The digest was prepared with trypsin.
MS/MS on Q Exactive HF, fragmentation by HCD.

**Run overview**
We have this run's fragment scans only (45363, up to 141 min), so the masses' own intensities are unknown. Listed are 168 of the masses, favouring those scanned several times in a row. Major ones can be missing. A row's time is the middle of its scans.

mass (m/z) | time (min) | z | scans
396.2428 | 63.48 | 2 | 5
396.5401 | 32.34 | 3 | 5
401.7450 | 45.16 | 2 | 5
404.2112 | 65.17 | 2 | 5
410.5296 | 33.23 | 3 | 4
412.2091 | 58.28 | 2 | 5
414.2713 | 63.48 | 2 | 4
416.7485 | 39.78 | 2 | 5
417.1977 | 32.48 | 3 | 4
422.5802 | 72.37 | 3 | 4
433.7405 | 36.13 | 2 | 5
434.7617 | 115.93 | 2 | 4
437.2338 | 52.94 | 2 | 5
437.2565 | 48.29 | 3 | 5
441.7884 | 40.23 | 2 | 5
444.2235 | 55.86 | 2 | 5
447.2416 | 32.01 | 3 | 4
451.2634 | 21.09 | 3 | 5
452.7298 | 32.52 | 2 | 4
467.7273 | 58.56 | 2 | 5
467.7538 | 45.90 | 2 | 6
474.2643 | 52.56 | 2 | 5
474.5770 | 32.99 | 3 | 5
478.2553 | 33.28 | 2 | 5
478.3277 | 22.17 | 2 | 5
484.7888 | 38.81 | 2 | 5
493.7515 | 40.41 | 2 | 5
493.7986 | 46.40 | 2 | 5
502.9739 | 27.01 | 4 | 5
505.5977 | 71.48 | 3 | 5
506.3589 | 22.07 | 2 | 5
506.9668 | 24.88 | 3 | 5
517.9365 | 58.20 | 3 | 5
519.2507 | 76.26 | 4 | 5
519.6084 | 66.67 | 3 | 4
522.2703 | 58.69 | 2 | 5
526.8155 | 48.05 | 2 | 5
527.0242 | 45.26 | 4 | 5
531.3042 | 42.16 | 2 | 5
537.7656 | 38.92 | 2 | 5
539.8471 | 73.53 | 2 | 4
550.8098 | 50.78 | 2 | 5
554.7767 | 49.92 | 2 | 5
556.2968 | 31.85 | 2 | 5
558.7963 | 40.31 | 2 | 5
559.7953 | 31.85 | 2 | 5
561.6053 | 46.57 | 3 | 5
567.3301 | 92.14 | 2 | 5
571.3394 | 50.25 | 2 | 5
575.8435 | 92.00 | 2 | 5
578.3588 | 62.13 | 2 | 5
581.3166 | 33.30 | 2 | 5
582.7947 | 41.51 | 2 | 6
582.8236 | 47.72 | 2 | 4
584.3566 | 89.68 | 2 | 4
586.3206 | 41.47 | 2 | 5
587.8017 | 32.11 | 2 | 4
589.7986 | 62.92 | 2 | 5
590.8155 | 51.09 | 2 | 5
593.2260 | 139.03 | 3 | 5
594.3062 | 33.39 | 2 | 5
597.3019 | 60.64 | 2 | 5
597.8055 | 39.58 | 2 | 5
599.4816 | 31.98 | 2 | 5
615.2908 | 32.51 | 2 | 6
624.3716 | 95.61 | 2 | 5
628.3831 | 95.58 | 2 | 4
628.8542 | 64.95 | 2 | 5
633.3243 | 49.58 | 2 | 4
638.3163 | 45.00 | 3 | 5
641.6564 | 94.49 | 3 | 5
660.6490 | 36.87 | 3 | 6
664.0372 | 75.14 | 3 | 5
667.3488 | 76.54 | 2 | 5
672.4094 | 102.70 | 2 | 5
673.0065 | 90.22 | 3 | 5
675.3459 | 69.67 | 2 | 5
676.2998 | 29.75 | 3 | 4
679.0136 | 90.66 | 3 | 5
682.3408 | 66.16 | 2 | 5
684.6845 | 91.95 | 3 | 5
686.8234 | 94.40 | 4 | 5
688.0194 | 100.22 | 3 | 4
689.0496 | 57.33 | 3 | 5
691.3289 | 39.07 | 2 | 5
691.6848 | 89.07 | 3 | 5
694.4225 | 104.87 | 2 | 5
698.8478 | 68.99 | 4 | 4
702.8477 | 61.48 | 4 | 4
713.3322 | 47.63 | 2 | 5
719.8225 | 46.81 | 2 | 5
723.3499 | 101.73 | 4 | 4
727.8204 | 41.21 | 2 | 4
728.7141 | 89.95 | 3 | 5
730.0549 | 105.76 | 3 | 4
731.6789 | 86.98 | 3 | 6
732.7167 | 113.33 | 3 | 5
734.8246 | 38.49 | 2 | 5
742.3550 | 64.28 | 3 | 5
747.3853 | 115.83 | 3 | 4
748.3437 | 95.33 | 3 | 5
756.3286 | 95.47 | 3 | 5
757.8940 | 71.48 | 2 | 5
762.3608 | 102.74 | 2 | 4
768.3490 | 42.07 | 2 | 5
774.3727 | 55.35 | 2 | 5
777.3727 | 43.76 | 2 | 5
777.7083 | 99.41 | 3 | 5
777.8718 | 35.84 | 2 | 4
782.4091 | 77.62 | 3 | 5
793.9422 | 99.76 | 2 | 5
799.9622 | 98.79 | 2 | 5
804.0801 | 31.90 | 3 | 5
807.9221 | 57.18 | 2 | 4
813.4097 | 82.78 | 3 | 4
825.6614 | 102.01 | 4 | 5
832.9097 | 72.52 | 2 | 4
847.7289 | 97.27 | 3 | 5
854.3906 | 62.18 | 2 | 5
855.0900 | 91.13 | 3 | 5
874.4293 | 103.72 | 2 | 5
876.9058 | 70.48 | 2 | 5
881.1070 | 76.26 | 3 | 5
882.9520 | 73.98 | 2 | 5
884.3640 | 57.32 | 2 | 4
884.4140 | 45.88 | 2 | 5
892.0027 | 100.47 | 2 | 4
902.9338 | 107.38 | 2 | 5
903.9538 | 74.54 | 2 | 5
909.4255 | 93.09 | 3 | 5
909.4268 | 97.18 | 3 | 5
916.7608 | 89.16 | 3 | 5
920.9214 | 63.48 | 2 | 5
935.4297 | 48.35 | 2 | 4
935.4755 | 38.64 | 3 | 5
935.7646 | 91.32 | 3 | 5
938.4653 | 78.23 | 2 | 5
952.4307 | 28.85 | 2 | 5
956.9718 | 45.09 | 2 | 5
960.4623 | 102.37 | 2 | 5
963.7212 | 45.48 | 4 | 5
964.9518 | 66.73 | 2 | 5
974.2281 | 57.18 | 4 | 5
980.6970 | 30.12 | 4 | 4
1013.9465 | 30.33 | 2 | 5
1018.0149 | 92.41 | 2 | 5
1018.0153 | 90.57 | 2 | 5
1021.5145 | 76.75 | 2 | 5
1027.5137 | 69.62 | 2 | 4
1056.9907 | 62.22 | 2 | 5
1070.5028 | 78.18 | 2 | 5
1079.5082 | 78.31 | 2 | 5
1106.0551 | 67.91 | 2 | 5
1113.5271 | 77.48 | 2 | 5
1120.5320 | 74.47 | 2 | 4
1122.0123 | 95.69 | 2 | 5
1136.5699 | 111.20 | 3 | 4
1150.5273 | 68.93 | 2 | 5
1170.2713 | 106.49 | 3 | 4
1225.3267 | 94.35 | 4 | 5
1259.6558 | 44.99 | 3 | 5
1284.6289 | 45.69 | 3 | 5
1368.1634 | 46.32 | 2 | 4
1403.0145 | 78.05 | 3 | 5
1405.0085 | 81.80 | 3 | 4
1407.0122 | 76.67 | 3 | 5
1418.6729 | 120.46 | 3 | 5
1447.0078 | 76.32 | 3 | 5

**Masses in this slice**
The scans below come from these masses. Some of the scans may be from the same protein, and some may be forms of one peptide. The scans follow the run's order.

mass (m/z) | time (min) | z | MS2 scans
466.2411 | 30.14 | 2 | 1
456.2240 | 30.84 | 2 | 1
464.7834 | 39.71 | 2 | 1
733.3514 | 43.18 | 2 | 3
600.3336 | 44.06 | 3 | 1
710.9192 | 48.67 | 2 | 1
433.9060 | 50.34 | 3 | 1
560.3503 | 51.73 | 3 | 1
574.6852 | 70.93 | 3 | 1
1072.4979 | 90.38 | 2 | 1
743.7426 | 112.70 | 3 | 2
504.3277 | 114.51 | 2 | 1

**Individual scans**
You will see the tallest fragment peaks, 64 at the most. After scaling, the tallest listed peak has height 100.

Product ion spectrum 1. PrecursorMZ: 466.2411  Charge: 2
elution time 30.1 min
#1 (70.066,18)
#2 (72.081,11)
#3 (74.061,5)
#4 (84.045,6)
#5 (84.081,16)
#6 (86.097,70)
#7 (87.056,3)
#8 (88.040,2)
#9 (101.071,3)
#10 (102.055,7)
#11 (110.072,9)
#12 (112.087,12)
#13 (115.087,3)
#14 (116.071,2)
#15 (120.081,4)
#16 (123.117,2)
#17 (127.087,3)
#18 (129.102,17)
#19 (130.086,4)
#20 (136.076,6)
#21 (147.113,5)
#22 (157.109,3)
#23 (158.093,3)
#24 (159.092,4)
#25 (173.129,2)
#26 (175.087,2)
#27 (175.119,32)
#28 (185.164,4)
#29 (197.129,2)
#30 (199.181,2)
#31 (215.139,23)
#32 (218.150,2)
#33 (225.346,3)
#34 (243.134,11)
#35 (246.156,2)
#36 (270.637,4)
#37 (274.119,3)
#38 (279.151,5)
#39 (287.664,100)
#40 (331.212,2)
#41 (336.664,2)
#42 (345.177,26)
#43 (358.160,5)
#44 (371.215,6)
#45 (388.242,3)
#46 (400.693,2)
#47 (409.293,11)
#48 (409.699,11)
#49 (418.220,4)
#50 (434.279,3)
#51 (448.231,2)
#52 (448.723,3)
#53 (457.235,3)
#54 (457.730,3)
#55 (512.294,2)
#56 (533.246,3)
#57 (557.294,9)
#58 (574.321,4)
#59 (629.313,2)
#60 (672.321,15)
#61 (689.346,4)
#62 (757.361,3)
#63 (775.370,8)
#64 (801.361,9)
Identified fragments: 175.119: y1+; 388.242: y3+; 574.321: y4+; 287.664: y4++; 689.346: y5+; 345.177: y5++; 409.699: y6++; 243.134: b2+; 358.160: b3+; 757.361: b6+; 157.109: y1-H2O+; 158.093: y1-NH3+; 371.215: y3-NH3+; 557.294: y4-NH3+; 279.151: y4-NH3++; 672.321: y5-NH3+; 336.664: y5-NH3++; 801.361: y6-NH3+; 400.693: y6-H2O++; 215.139: a2+; 457.235: precursor-H2O++; 457.730: precursor-NH3++; 84.045: imm. E-H2O; 86.097: imm. L/I; 88.040: imm. D; 102.055: imm. E; 112.087: imm. R-NH3; 159.092: imm. W
ID: LEDWGRR
Conf.: 99%
Other possibilities: none

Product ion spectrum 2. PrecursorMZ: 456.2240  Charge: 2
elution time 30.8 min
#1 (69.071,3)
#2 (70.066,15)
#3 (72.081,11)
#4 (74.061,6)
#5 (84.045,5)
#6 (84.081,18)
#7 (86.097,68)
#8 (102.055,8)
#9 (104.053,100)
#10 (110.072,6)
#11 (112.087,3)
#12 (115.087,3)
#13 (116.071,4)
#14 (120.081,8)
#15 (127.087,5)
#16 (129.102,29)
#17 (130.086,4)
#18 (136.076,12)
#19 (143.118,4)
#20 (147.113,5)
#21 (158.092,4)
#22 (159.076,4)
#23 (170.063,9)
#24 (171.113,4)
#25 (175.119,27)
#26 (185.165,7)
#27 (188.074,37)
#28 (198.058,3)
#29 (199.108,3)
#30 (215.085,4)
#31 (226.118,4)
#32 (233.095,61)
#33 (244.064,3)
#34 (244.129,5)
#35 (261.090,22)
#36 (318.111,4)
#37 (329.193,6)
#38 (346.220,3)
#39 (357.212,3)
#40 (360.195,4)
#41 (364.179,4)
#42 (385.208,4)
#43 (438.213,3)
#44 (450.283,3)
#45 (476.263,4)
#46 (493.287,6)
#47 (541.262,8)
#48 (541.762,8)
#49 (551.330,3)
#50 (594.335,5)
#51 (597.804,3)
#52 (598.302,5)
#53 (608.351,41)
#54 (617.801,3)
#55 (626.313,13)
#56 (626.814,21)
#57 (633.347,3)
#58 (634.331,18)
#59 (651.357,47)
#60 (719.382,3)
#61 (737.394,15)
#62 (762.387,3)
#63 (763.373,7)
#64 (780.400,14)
Identified fragments: 175.119: y1+; 346.220: y2+; 493.287: y3+; 594.335: y4+; 651.357: y5+; 780.400: y6+; 261.090: b2+; 318.111: b3+; 158.092: y1-NH3+; 329.193: y2-NH3+; 476.263: y3-NH3+; 633.347: y5-H2O+; 634.331: y5-NH3+; 762.387: y6-H2O+; 763.373: y6-NH3+; 233.095: a2+; 159.076: internal-GT; 74.061: imm. T; 84.045: imm. E-H2O; 102.055: imm. E; 104.053: imm. M; 112.087: imm. R-NH3; 120.081: imm. F
ID: MEGTFK[Carbamyl]R
Conf.: 90%
Other possibilities: none

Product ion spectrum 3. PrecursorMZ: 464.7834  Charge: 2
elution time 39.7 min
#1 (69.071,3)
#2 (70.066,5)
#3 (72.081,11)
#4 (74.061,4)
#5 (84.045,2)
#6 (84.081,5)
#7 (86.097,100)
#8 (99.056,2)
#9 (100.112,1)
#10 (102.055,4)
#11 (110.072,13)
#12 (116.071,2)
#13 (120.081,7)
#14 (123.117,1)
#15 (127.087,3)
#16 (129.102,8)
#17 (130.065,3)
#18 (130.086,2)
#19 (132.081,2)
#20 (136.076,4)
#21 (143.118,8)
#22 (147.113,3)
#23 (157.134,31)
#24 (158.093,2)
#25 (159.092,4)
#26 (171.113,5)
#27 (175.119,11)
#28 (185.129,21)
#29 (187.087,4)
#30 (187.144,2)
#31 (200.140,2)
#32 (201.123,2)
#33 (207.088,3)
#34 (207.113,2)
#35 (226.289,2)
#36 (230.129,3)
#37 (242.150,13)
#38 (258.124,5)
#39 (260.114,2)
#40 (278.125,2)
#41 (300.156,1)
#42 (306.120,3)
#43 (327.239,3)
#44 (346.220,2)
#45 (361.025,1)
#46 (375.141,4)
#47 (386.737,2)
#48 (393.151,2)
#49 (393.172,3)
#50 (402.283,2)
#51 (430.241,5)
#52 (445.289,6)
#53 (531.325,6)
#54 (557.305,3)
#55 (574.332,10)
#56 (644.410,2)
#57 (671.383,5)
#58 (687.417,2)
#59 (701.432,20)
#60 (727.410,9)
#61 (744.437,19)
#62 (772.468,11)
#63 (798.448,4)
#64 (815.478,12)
Identified fragments: 175.119: y1+; 346.220: y2+; 445.289: y3+; 574.332: y4+; 687.417: y5+; 744.437: y6+; 815.478: y7+; 185.129: b2+; 242.150: b3+; 158.093: y1-NH3+; 557.305: y4-NH3+; 727.410: y6-NH3+; 798.448: y7-NH3+; 157.134: a2+; 143.118: internal-GL-CO; 171.113: internal-GL; 300.156: internal-GLE; 72.081: imm. V; 84.045: imm. E-H2O; 86.097: imm. L/I; 102.055: imm. E
ID: IAGLEVK[Carbamyl]R
Conf.: 90%
Other possibilities: none

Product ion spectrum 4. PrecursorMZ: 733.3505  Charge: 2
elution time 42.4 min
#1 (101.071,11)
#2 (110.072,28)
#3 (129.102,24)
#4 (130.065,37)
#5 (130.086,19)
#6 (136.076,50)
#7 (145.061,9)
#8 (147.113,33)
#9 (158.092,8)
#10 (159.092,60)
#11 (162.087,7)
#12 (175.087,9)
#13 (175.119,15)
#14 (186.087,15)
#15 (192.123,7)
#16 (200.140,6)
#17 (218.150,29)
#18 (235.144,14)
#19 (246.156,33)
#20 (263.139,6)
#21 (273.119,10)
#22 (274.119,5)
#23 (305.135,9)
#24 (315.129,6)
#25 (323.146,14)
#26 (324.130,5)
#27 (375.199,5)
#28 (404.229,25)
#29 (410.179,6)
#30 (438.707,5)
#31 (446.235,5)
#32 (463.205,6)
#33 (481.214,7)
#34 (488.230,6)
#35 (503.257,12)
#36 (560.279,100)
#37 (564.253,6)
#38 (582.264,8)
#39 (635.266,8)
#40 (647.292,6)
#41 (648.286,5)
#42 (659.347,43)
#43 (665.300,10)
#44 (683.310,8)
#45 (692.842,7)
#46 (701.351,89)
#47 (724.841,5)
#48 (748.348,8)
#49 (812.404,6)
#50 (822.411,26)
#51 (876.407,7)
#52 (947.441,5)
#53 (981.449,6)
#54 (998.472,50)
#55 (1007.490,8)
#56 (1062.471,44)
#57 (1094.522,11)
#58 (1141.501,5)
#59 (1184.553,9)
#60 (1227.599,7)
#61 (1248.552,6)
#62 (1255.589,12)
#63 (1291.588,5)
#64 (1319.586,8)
Identified fragments: 147.113: y1+; 218.150: y2+; 404.229: y3+; 488.230: b4+; 635.266: b5+; 748.348: b6+; 876.407: b7+; 438.707: b7++; 947.441: b8+; 1062.471: b9+; 1248.552: b10+; 1319.586: b11+; 129.102: y1-H2O+; 130.086: y1-NH3+; 200.140: y2-H2O+; 1291.588: y11-H2O+; 812.404: b7-CH4SO+; 998.472: b9-CH4SO+; 1184.553: b10-CH4SO+; 1255.589: b11-CH4SO+; 701.351: precursor-CH4SO++; 724.841: precursor-NH3++; 315.129: internal-QAD; 101.071: imm. Q; 159.092: imm. W
ID: RMAEM[Oxidation]IQADWAK
Conf.: 98%
Other possibilities: none

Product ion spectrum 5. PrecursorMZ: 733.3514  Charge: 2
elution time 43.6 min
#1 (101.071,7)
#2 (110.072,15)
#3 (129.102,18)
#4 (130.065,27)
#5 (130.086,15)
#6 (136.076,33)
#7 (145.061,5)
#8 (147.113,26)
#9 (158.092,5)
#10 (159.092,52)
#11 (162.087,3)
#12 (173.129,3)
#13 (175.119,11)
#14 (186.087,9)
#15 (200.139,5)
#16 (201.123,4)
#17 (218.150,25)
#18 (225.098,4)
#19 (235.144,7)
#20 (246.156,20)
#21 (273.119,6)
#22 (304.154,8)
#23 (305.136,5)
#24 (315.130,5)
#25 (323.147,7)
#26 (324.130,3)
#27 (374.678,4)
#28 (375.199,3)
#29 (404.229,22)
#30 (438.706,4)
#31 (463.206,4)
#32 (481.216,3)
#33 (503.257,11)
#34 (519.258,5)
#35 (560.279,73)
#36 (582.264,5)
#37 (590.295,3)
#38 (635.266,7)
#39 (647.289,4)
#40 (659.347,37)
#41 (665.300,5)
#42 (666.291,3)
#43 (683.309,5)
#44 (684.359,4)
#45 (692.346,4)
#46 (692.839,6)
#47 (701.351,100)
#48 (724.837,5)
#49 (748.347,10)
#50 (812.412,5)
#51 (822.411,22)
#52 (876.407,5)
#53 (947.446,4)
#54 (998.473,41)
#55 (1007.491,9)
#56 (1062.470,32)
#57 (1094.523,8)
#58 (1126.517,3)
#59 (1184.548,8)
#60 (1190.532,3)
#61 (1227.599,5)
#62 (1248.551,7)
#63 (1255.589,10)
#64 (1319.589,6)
Same precursor as scan 4. The peaks in common include that scan's b7++, b8+, b9+, b10+, b11+, y1+, y2+ and y3+.
Identified fragments: 147.113: y1+; 218.150: y2+; 404.229: y3+; 519.258: y4+; 590.295: y5+; 635.266: b5+; 748.347: b6+; 374.678: b6++; 876.407: b7+; 438.706: b7++; 947.446: b8+; 1062.470: b9+; 1248.551: b10+; 1319.589: b11+; 129.102: y1-H2O+; 130.086: y1-NH3+; 200.139: y2-H2O+; 201.123: y2-NH3+; 812.412: b7-CH4SO+; 998.473: b9-CH4SO+; 1184.548: b10-CH4SO+; 1255.589: b11-CH4SO+; 701.351: precursor-CH4SO++; 724.837: precursor-NH3++; 315.130: internal-QAD; 101.071: imm. Q; 159.092: imm. W
ID: RMAEM[Oxidation]IQADWAK
Conf.: 75%
Other possibilities: RM[Oxidation]AEMIQADWAK, 20%

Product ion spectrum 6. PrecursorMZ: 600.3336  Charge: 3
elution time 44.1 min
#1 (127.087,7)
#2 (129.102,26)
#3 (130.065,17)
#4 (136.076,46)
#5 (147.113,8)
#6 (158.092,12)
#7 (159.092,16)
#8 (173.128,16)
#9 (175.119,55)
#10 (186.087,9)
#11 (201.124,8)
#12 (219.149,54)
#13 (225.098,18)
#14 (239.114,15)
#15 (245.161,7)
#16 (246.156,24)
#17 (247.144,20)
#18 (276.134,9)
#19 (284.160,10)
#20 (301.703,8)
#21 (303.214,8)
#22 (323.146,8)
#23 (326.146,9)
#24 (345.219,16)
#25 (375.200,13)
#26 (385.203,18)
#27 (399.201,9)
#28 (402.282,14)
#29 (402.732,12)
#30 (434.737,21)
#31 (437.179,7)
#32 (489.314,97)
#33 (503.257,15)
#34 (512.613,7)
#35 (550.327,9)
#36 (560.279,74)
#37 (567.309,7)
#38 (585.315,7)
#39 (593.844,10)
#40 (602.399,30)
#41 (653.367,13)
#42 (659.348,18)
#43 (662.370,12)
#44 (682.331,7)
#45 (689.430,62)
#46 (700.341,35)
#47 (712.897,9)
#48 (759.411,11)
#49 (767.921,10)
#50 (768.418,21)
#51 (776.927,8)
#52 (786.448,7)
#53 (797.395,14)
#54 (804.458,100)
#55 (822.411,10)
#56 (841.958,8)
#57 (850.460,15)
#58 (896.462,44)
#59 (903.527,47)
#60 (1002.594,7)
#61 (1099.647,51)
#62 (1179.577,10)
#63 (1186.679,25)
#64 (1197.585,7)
Identified fragments: nothing assigned
ID: unknown

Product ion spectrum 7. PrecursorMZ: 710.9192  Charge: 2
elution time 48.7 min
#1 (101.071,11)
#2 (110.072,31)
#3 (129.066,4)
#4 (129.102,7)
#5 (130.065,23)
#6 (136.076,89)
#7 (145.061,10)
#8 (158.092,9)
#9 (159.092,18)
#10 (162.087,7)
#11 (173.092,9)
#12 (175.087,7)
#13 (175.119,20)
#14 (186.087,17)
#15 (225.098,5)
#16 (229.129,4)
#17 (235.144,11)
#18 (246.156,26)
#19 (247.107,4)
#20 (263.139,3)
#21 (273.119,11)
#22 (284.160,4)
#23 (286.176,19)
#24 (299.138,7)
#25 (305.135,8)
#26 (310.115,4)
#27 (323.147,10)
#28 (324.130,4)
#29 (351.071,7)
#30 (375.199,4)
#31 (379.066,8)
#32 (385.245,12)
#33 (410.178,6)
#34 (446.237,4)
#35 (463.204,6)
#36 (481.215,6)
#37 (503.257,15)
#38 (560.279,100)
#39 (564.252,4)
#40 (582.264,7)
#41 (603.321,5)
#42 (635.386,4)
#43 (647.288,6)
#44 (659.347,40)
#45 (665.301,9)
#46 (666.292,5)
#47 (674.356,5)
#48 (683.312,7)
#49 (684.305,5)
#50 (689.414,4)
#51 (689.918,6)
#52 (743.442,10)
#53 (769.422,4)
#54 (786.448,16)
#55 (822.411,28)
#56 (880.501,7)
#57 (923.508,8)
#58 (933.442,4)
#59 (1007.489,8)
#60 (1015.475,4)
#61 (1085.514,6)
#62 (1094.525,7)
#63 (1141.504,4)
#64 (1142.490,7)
Identified fragments: 175.119: y1+; 786.448: y6+; 923.508: y7+; 173.092: b2+; 286.176: b3+; 385.245: b4+; 635.386: b6+; 158.092: y1-NH3+; 769.422: y6-NH3+; 110.072: imm. H
ID: TALVIHPTLK[Carbamyl]ER
Conf.: 85%
Other possibilities: none

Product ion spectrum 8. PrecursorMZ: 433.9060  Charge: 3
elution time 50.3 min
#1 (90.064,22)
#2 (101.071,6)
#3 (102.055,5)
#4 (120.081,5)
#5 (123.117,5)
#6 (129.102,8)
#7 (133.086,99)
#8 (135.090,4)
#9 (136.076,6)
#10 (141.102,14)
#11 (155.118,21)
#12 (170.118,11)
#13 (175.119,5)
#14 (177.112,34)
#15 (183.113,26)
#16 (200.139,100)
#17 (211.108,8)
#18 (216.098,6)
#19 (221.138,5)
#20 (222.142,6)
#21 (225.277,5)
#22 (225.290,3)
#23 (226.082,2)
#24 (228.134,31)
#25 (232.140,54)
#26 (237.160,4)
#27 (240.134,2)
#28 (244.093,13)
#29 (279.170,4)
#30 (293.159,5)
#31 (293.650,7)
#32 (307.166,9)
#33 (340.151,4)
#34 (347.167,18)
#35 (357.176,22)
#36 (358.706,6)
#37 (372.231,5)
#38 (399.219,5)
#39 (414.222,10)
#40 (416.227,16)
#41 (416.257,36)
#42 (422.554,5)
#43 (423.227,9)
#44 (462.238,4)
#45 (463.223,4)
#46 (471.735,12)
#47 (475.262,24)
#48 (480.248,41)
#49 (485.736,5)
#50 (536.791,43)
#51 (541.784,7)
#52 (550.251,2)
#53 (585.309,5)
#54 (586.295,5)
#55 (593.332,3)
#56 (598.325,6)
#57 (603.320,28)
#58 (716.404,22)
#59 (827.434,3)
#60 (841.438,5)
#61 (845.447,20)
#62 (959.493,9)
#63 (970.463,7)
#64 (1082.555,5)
Identified fragments: 175.119: y1+; 232.140: y2+; 347.167: y3+; 475.262: y4+; 603.320: y5+; 716.404: y6+; 358.706: y6++; 845.447: y7+; 423.227: y7++; 959.493: y8+; 480.248: y8++; 536.791: y9++; 593.332: y10++; 228.134: b2+; 585.309: y5-H2O+; 586.295: y5-NH3+; 293.159: y5-H2O++; 293.650: y5-NH3++; 827.434: y7-H2O+; 414.222: y7-H2O++; 471.735: y8-NH3++; 211.108: b2-NH3+; 200.139: a2+; 216.098: internal-NE-CO; 226.082: internal-NE-H2O; 244.093: internal-NE; 357.176: internal-LNE; 101.071: imm. Q; 102.055: imm. E
ID: NILNELQKDGR
Conf.: 99%
Other possibilities: none

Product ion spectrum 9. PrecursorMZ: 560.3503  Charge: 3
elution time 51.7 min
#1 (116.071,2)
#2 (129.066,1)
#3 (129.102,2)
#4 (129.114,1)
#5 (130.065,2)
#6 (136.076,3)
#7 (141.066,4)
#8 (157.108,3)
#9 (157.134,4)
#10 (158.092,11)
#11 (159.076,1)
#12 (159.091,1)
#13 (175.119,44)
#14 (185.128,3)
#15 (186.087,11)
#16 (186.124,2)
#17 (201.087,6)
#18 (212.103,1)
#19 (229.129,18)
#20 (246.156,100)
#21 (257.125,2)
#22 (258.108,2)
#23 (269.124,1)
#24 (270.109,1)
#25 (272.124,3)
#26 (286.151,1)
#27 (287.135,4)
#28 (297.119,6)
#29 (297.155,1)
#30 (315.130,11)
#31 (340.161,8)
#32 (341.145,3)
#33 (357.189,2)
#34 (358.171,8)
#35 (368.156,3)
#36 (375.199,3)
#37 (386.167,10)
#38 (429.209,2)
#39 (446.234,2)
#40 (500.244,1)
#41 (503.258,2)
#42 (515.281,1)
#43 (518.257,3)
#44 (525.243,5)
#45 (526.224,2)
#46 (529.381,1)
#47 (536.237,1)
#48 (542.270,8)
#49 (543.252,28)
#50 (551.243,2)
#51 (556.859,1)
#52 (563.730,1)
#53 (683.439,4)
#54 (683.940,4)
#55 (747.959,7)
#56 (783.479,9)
Identified fragments: 175.119: y1+; 529.381: y4+; 683.439: y12++; 747.959: y13++; 783.479: y14++; 185.128: b2+; 157.108: y1-H2O+; 158.092: y1-NH3+; 157.134: a2+; 129.114: imm. R; 683.940: y12++ iso1
ID: IAEVRPQVSGIILKR
Conf.: 90%
Other possibilities: none

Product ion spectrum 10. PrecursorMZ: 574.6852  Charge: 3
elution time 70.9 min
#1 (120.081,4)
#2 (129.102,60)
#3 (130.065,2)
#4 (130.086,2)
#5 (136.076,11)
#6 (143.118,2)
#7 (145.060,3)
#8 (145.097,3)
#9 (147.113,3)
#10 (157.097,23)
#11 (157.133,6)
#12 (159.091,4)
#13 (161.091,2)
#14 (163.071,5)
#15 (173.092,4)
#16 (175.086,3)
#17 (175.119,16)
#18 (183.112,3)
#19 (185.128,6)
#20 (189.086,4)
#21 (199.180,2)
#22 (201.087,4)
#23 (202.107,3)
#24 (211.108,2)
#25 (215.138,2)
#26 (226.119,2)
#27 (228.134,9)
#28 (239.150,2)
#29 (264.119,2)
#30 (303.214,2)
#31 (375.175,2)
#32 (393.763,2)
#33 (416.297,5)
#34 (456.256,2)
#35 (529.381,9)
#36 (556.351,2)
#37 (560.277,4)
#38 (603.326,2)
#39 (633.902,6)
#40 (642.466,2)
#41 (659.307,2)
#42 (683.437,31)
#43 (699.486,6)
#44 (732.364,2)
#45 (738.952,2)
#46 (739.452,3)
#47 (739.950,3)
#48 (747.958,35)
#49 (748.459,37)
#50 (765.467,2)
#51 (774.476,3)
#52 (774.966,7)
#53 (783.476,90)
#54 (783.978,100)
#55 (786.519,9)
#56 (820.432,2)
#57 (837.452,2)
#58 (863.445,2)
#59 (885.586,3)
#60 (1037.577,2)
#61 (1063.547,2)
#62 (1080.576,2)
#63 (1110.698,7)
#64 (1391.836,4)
Compared with scan 9, this peptide measures about 43.00 Da heavier. Shared peaks include scan 9's y1+, y4+, y12++, y13++ and y14++. Moved by the same mass: that scan's b2+ to 228.134.
Identified fragments: 175.119: y1+; 303.214: y2+; 416.297: y3+; 529.381: y4+; 642.466: y5+; 699.486: y6+; 786.519: y7+; 393.763: y7++; 885.586: y8+; 1110.698: y10+; 633.902: y11++; 683.437: y12++; 747.958: y13++; 783.476: y14++; 157.097: b1+; 228.134: b2+; 837.452: b7+; 1080.576: b10+; 738.952: y13-H2O++; 739.452: y13-NH3++; 774.966: y14-NH3++; 820.432: b7-NH3+; 1063.547: b10-NH3+; 765.467: b14-H2O++; 129.102: a1+; 145.060: internal-SG; 173.092: internal-AE-CO; 201.087: internal-AE; 226.119: internal-PQ; 456.256: internal-AEVR; 739.950: y13-NH3++ iso1; 748.459: y13++ iso1; 783.978: y14++ iso1
ID: [Carbamyl]-IAEVRPQVSGIILKR
Conf.: 85%
Other possibilities: none

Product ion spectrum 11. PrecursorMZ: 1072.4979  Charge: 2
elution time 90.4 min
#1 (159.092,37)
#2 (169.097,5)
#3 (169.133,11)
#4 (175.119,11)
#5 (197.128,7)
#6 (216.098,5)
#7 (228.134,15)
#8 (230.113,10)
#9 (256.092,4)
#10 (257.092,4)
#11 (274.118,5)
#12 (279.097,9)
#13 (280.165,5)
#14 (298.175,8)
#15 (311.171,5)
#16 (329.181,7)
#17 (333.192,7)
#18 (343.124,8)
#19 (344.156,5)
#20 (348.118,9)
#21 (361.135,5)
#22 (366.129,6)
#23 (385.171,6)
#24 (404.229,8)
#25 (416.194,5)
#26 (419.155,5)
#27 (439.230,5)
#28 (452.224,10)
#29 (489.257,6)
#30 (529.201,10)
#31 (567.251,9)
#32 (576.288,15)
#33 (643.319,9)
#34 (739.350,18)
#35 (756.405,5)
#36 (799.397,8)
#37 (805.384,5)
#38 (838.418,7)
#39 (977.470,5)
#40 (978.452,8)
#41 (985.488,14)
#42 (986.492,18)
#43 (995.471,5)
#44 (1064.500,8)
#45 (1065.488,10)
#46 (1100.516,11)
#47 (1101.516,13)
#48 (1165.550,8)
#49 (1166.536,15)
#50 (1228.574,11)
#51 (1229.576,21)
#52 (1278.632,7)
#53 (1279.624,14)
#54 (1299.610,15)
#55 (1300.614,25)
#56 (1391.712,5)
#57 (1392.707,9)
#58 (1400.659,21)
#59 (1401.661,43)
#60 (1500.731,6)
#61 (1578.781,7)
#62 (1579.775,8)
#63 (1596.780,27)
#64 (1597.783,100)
Identified fragments: 175.119: y1+; 489.257: y3+; 576.288: y4+; 739.350: y5+; 838.418: y6+; 985.488: y7+; 1100.516: y8+; 1228.574: y9+; 1299.610: y10+; 1400.659: y11+; 1596.780: y13+; 274.118: b2+; 1578.781: y13-H2O+; 529.201: b5-H2O+; 280.165: internal-TPV-H2O; 298.175: internal-TPV; 361.135: internal-SDGT; 159.092: imm. W; 986.492: y7+ iso1; 1101.516: y8+ iso1; 1229.576: y9+ iso1; 1300.614: y10+ iso1; 1401.661: y11+ iso1; 1579.775: y13-H2O+ iso1; 1597.783: y13+ iso1
ID: WSDGTPVTAQDFVYSWQR at M+1
Conf.: 90%
Other possibilities: none

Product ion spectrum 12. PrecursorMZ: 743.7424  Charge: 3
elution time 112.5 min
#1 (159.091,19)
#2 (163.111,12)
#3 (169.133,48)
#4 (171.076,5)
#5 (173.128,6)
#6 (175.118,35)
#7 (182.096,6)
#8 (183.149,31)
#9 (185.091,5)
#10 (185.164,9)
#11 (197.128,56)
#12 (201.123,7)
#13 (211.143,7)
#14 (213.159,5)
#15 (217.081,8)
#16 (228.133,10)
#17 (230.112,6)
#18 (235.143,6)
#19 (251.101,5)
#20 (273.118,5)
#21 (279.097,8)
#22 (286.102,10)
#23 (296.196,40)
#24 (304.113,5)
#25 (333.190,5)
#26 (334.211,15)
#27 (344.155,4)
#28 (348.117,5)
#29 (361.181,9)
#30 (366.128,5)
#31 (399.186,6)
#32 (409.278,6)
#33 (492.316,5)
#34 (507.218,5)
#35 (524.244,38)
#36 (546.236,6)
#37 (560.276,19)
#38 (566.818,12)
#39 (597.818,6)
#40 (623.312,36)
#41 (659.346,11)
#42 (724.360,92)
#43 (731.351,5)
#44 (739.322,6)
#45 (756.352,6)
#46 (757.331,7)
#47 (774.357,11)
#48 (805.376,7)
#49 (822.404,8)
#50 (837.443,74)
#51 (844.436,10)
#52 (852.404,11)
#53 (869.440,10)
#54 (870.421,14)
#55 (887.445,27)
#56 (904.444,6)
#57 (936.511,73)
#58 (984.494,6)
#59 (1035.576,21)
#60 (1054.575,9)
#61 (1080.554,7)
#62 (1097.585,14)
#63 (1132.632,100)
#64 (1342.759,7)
Identified fragments: 175.118: y1+; 361.181: y3+; 524.244: y4+; 623.312: y5+; 724.360: y6+; 837.443: y7+; 936.511: y8+; 1035.576: y9+; 1132.632: y10+; 566.818: y10++; 1342.759: y12+; 217.081: b2+; 304.113: b3+; 546.236: b5+; 774.357: b7+; 887.445: b8+; 984.494: b9+; 1097.585: b10+; 597.818: b11++; 273.118: y2-NH3+; 344.155: y3-NH3+; 507.218: y4-NH3+; 286.102: b3-H2O+; 399.186: b4-H2O+; 756.352: b7-H2O+; 757.331: b7-NH3+; 869.440: b8-H2O+; 870.421: b8-NH3+; 1080.554: b10-NH3+; 169.133: internal-PV-CO; 173.128: internal-SI-CO; 183.149: internal-LP-CO; 185.164: internal-VI-CO; 197.128: internal-PV; 201.123: internal-SI; 211.143: internal-LP; 213.159: internal-VI; 296.196: internal-PVV; 409.278: internal-IPVV
ID: TDSIEK[Carbamyl]GLPIPVVITVYADR
Conf.: 85%
Other possibilities: none

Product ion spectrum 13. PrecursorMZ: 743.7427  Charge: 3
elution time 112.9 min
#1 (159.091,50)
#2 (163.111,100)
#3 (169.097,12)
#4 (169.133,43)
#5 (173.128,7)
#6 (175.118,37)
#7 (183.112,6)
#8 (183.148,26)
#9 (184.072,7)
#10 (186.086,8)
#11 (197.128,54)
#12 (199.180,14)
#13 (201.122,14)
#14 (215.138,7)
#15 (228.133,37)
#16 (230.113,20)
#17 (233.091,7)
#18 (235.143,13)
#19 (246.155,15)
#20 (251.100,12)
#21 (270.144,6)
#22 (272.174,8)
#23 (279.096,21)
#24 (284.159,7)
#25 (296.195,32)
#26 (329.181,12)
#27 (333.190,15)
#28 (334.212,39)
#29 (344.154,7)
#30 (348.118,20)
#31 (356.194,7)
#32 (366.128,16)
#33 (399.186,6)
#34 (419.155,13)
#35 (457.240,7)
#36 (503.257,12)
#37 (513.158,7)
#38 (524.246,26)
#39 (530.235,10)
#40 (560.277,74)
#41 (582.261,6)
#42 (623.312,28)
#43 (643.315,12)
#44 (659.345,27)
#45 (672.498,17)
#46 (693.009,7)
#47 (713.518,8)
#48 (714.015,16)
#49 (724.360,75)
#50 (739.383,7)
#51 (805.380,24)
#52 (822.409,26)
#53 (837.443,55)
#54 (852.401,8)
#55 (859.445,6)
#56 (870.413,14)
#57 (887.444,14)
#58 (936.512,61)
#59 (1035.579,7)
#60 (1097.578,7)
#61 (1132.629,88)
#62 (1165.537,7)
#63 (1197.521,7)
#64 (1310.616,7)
Identified fragments: 175.118: y1+; 524.246: y4+; 623.312: y5+; 724.360: y6+; 837.443: y7+; 936.512: y8+; 1035.579: y9+; 1132.629: y10+; 887.444: b8+; 1097.578: b10+; 344.154: y3-NH3+; 399.186: b4-H2O+; 870.413: b8-NH3+; 859.445: a8+; 296.195: internal-PVV
ID: TDSIEK[Carbamyl]GLPIPVVITVYADR
Conf.: 40%
Other possibilities: none

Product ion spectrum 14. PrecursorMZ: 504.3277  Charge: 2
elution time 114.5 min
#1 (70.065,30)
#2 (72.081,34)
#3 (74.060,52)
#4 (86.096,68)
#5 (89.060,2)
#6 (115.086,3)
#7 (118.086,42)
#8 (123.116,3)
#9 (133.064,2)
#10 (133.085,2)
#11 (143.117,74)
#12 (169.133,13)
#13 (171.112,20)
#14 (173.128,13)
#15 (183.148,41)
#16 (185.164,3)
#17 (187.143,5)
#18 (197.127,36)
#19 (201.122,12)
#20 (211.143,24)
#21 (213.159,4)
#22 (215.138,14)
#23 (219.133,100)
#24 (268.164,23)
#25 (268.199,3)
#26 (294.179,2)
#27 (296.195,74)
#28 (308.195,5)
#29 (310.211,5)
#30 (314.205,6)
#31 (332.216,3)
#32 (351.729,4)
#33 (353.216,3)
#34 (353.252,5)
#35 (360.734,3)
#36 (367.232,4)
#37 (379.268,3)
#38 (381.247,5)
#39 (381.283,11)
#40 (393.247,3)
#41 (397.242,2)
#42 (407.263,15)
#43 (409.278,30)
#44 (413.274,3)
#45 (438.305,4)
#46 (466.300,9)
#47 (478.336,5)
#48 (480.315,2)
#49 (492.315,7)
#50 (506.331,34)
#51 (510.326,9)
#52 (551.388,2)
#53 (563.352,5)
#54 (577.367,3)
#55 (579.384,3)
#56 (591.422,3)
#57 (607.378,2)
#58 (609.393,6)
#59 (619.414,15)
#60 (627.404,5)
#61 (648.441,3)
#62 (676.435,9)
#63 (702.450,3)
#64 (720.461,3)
Identified fragments: 118.086: y1+; 219.133: y2+; 332.216: y3+; 627.404: y6+; 171.112: b2+; 268.164: b3+; 381.247: b4+; 577.367: b6+; 676.435: b7+; 201.122: y2-H2O+; 314.205: y3-H2O+; 413.274: y4-H2O+; 609.393: y6-H2O+; 143.117: a2+; 353.252: a4+; 648.441: a7+; 169.133: internal-PV-CO; 183.148: internal-LP-CO; 185.164: internal-VI-CO; 187.143: internal-IT-CO; 197.127: internal-PV; 211.143: internal-LP; 213.159: internal-VI; 215.138: internal-IT; 296.195: internal-PVV; 308.195: internal-PIP; 310.211: internal-IPV; 407.263: internal-PIPV; 409.278: internal-IPVV; 506.331: internal-PIPVV; 510.326: internal-PVVIT; 619.414: internal-PIPVVI; 70.065: imm. P; 72.081: imm. V; 74.060: imm. T; 86.096: imm. L/I
ID: GLPIPVVITV
Conf.: 99%
Other possibilities: none

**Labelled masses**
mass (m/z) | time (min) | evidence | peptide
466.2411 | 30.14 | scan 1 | LEDWGRR
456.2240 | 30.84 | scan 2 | MEGTFK[Carbamyl]R
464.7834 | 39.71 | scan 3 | IAGLEVK[Carbamyl]R
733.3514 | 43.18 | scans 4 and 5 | RMAEM[Oxidation]IQADWAK
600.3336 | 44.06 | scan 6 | unknown
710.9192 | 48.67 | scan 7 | TALVIHPTLK[Carbamyl]ER
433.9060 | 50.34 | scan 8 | NILNELQKDGR
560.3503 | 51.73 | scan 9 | IAEVRPQVSGIILKR
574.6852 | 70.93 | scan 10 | [Carbamyl]-IAEVRPQVSGIILKR
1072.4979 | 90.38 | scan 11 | WSDGTPVTAQDFVYSWQR at M+1
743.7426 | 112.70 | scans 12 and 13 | TDSIEK[Carbamyl]GLPIPVVITVYADR
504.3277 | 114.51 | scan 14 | GLPIPVVITV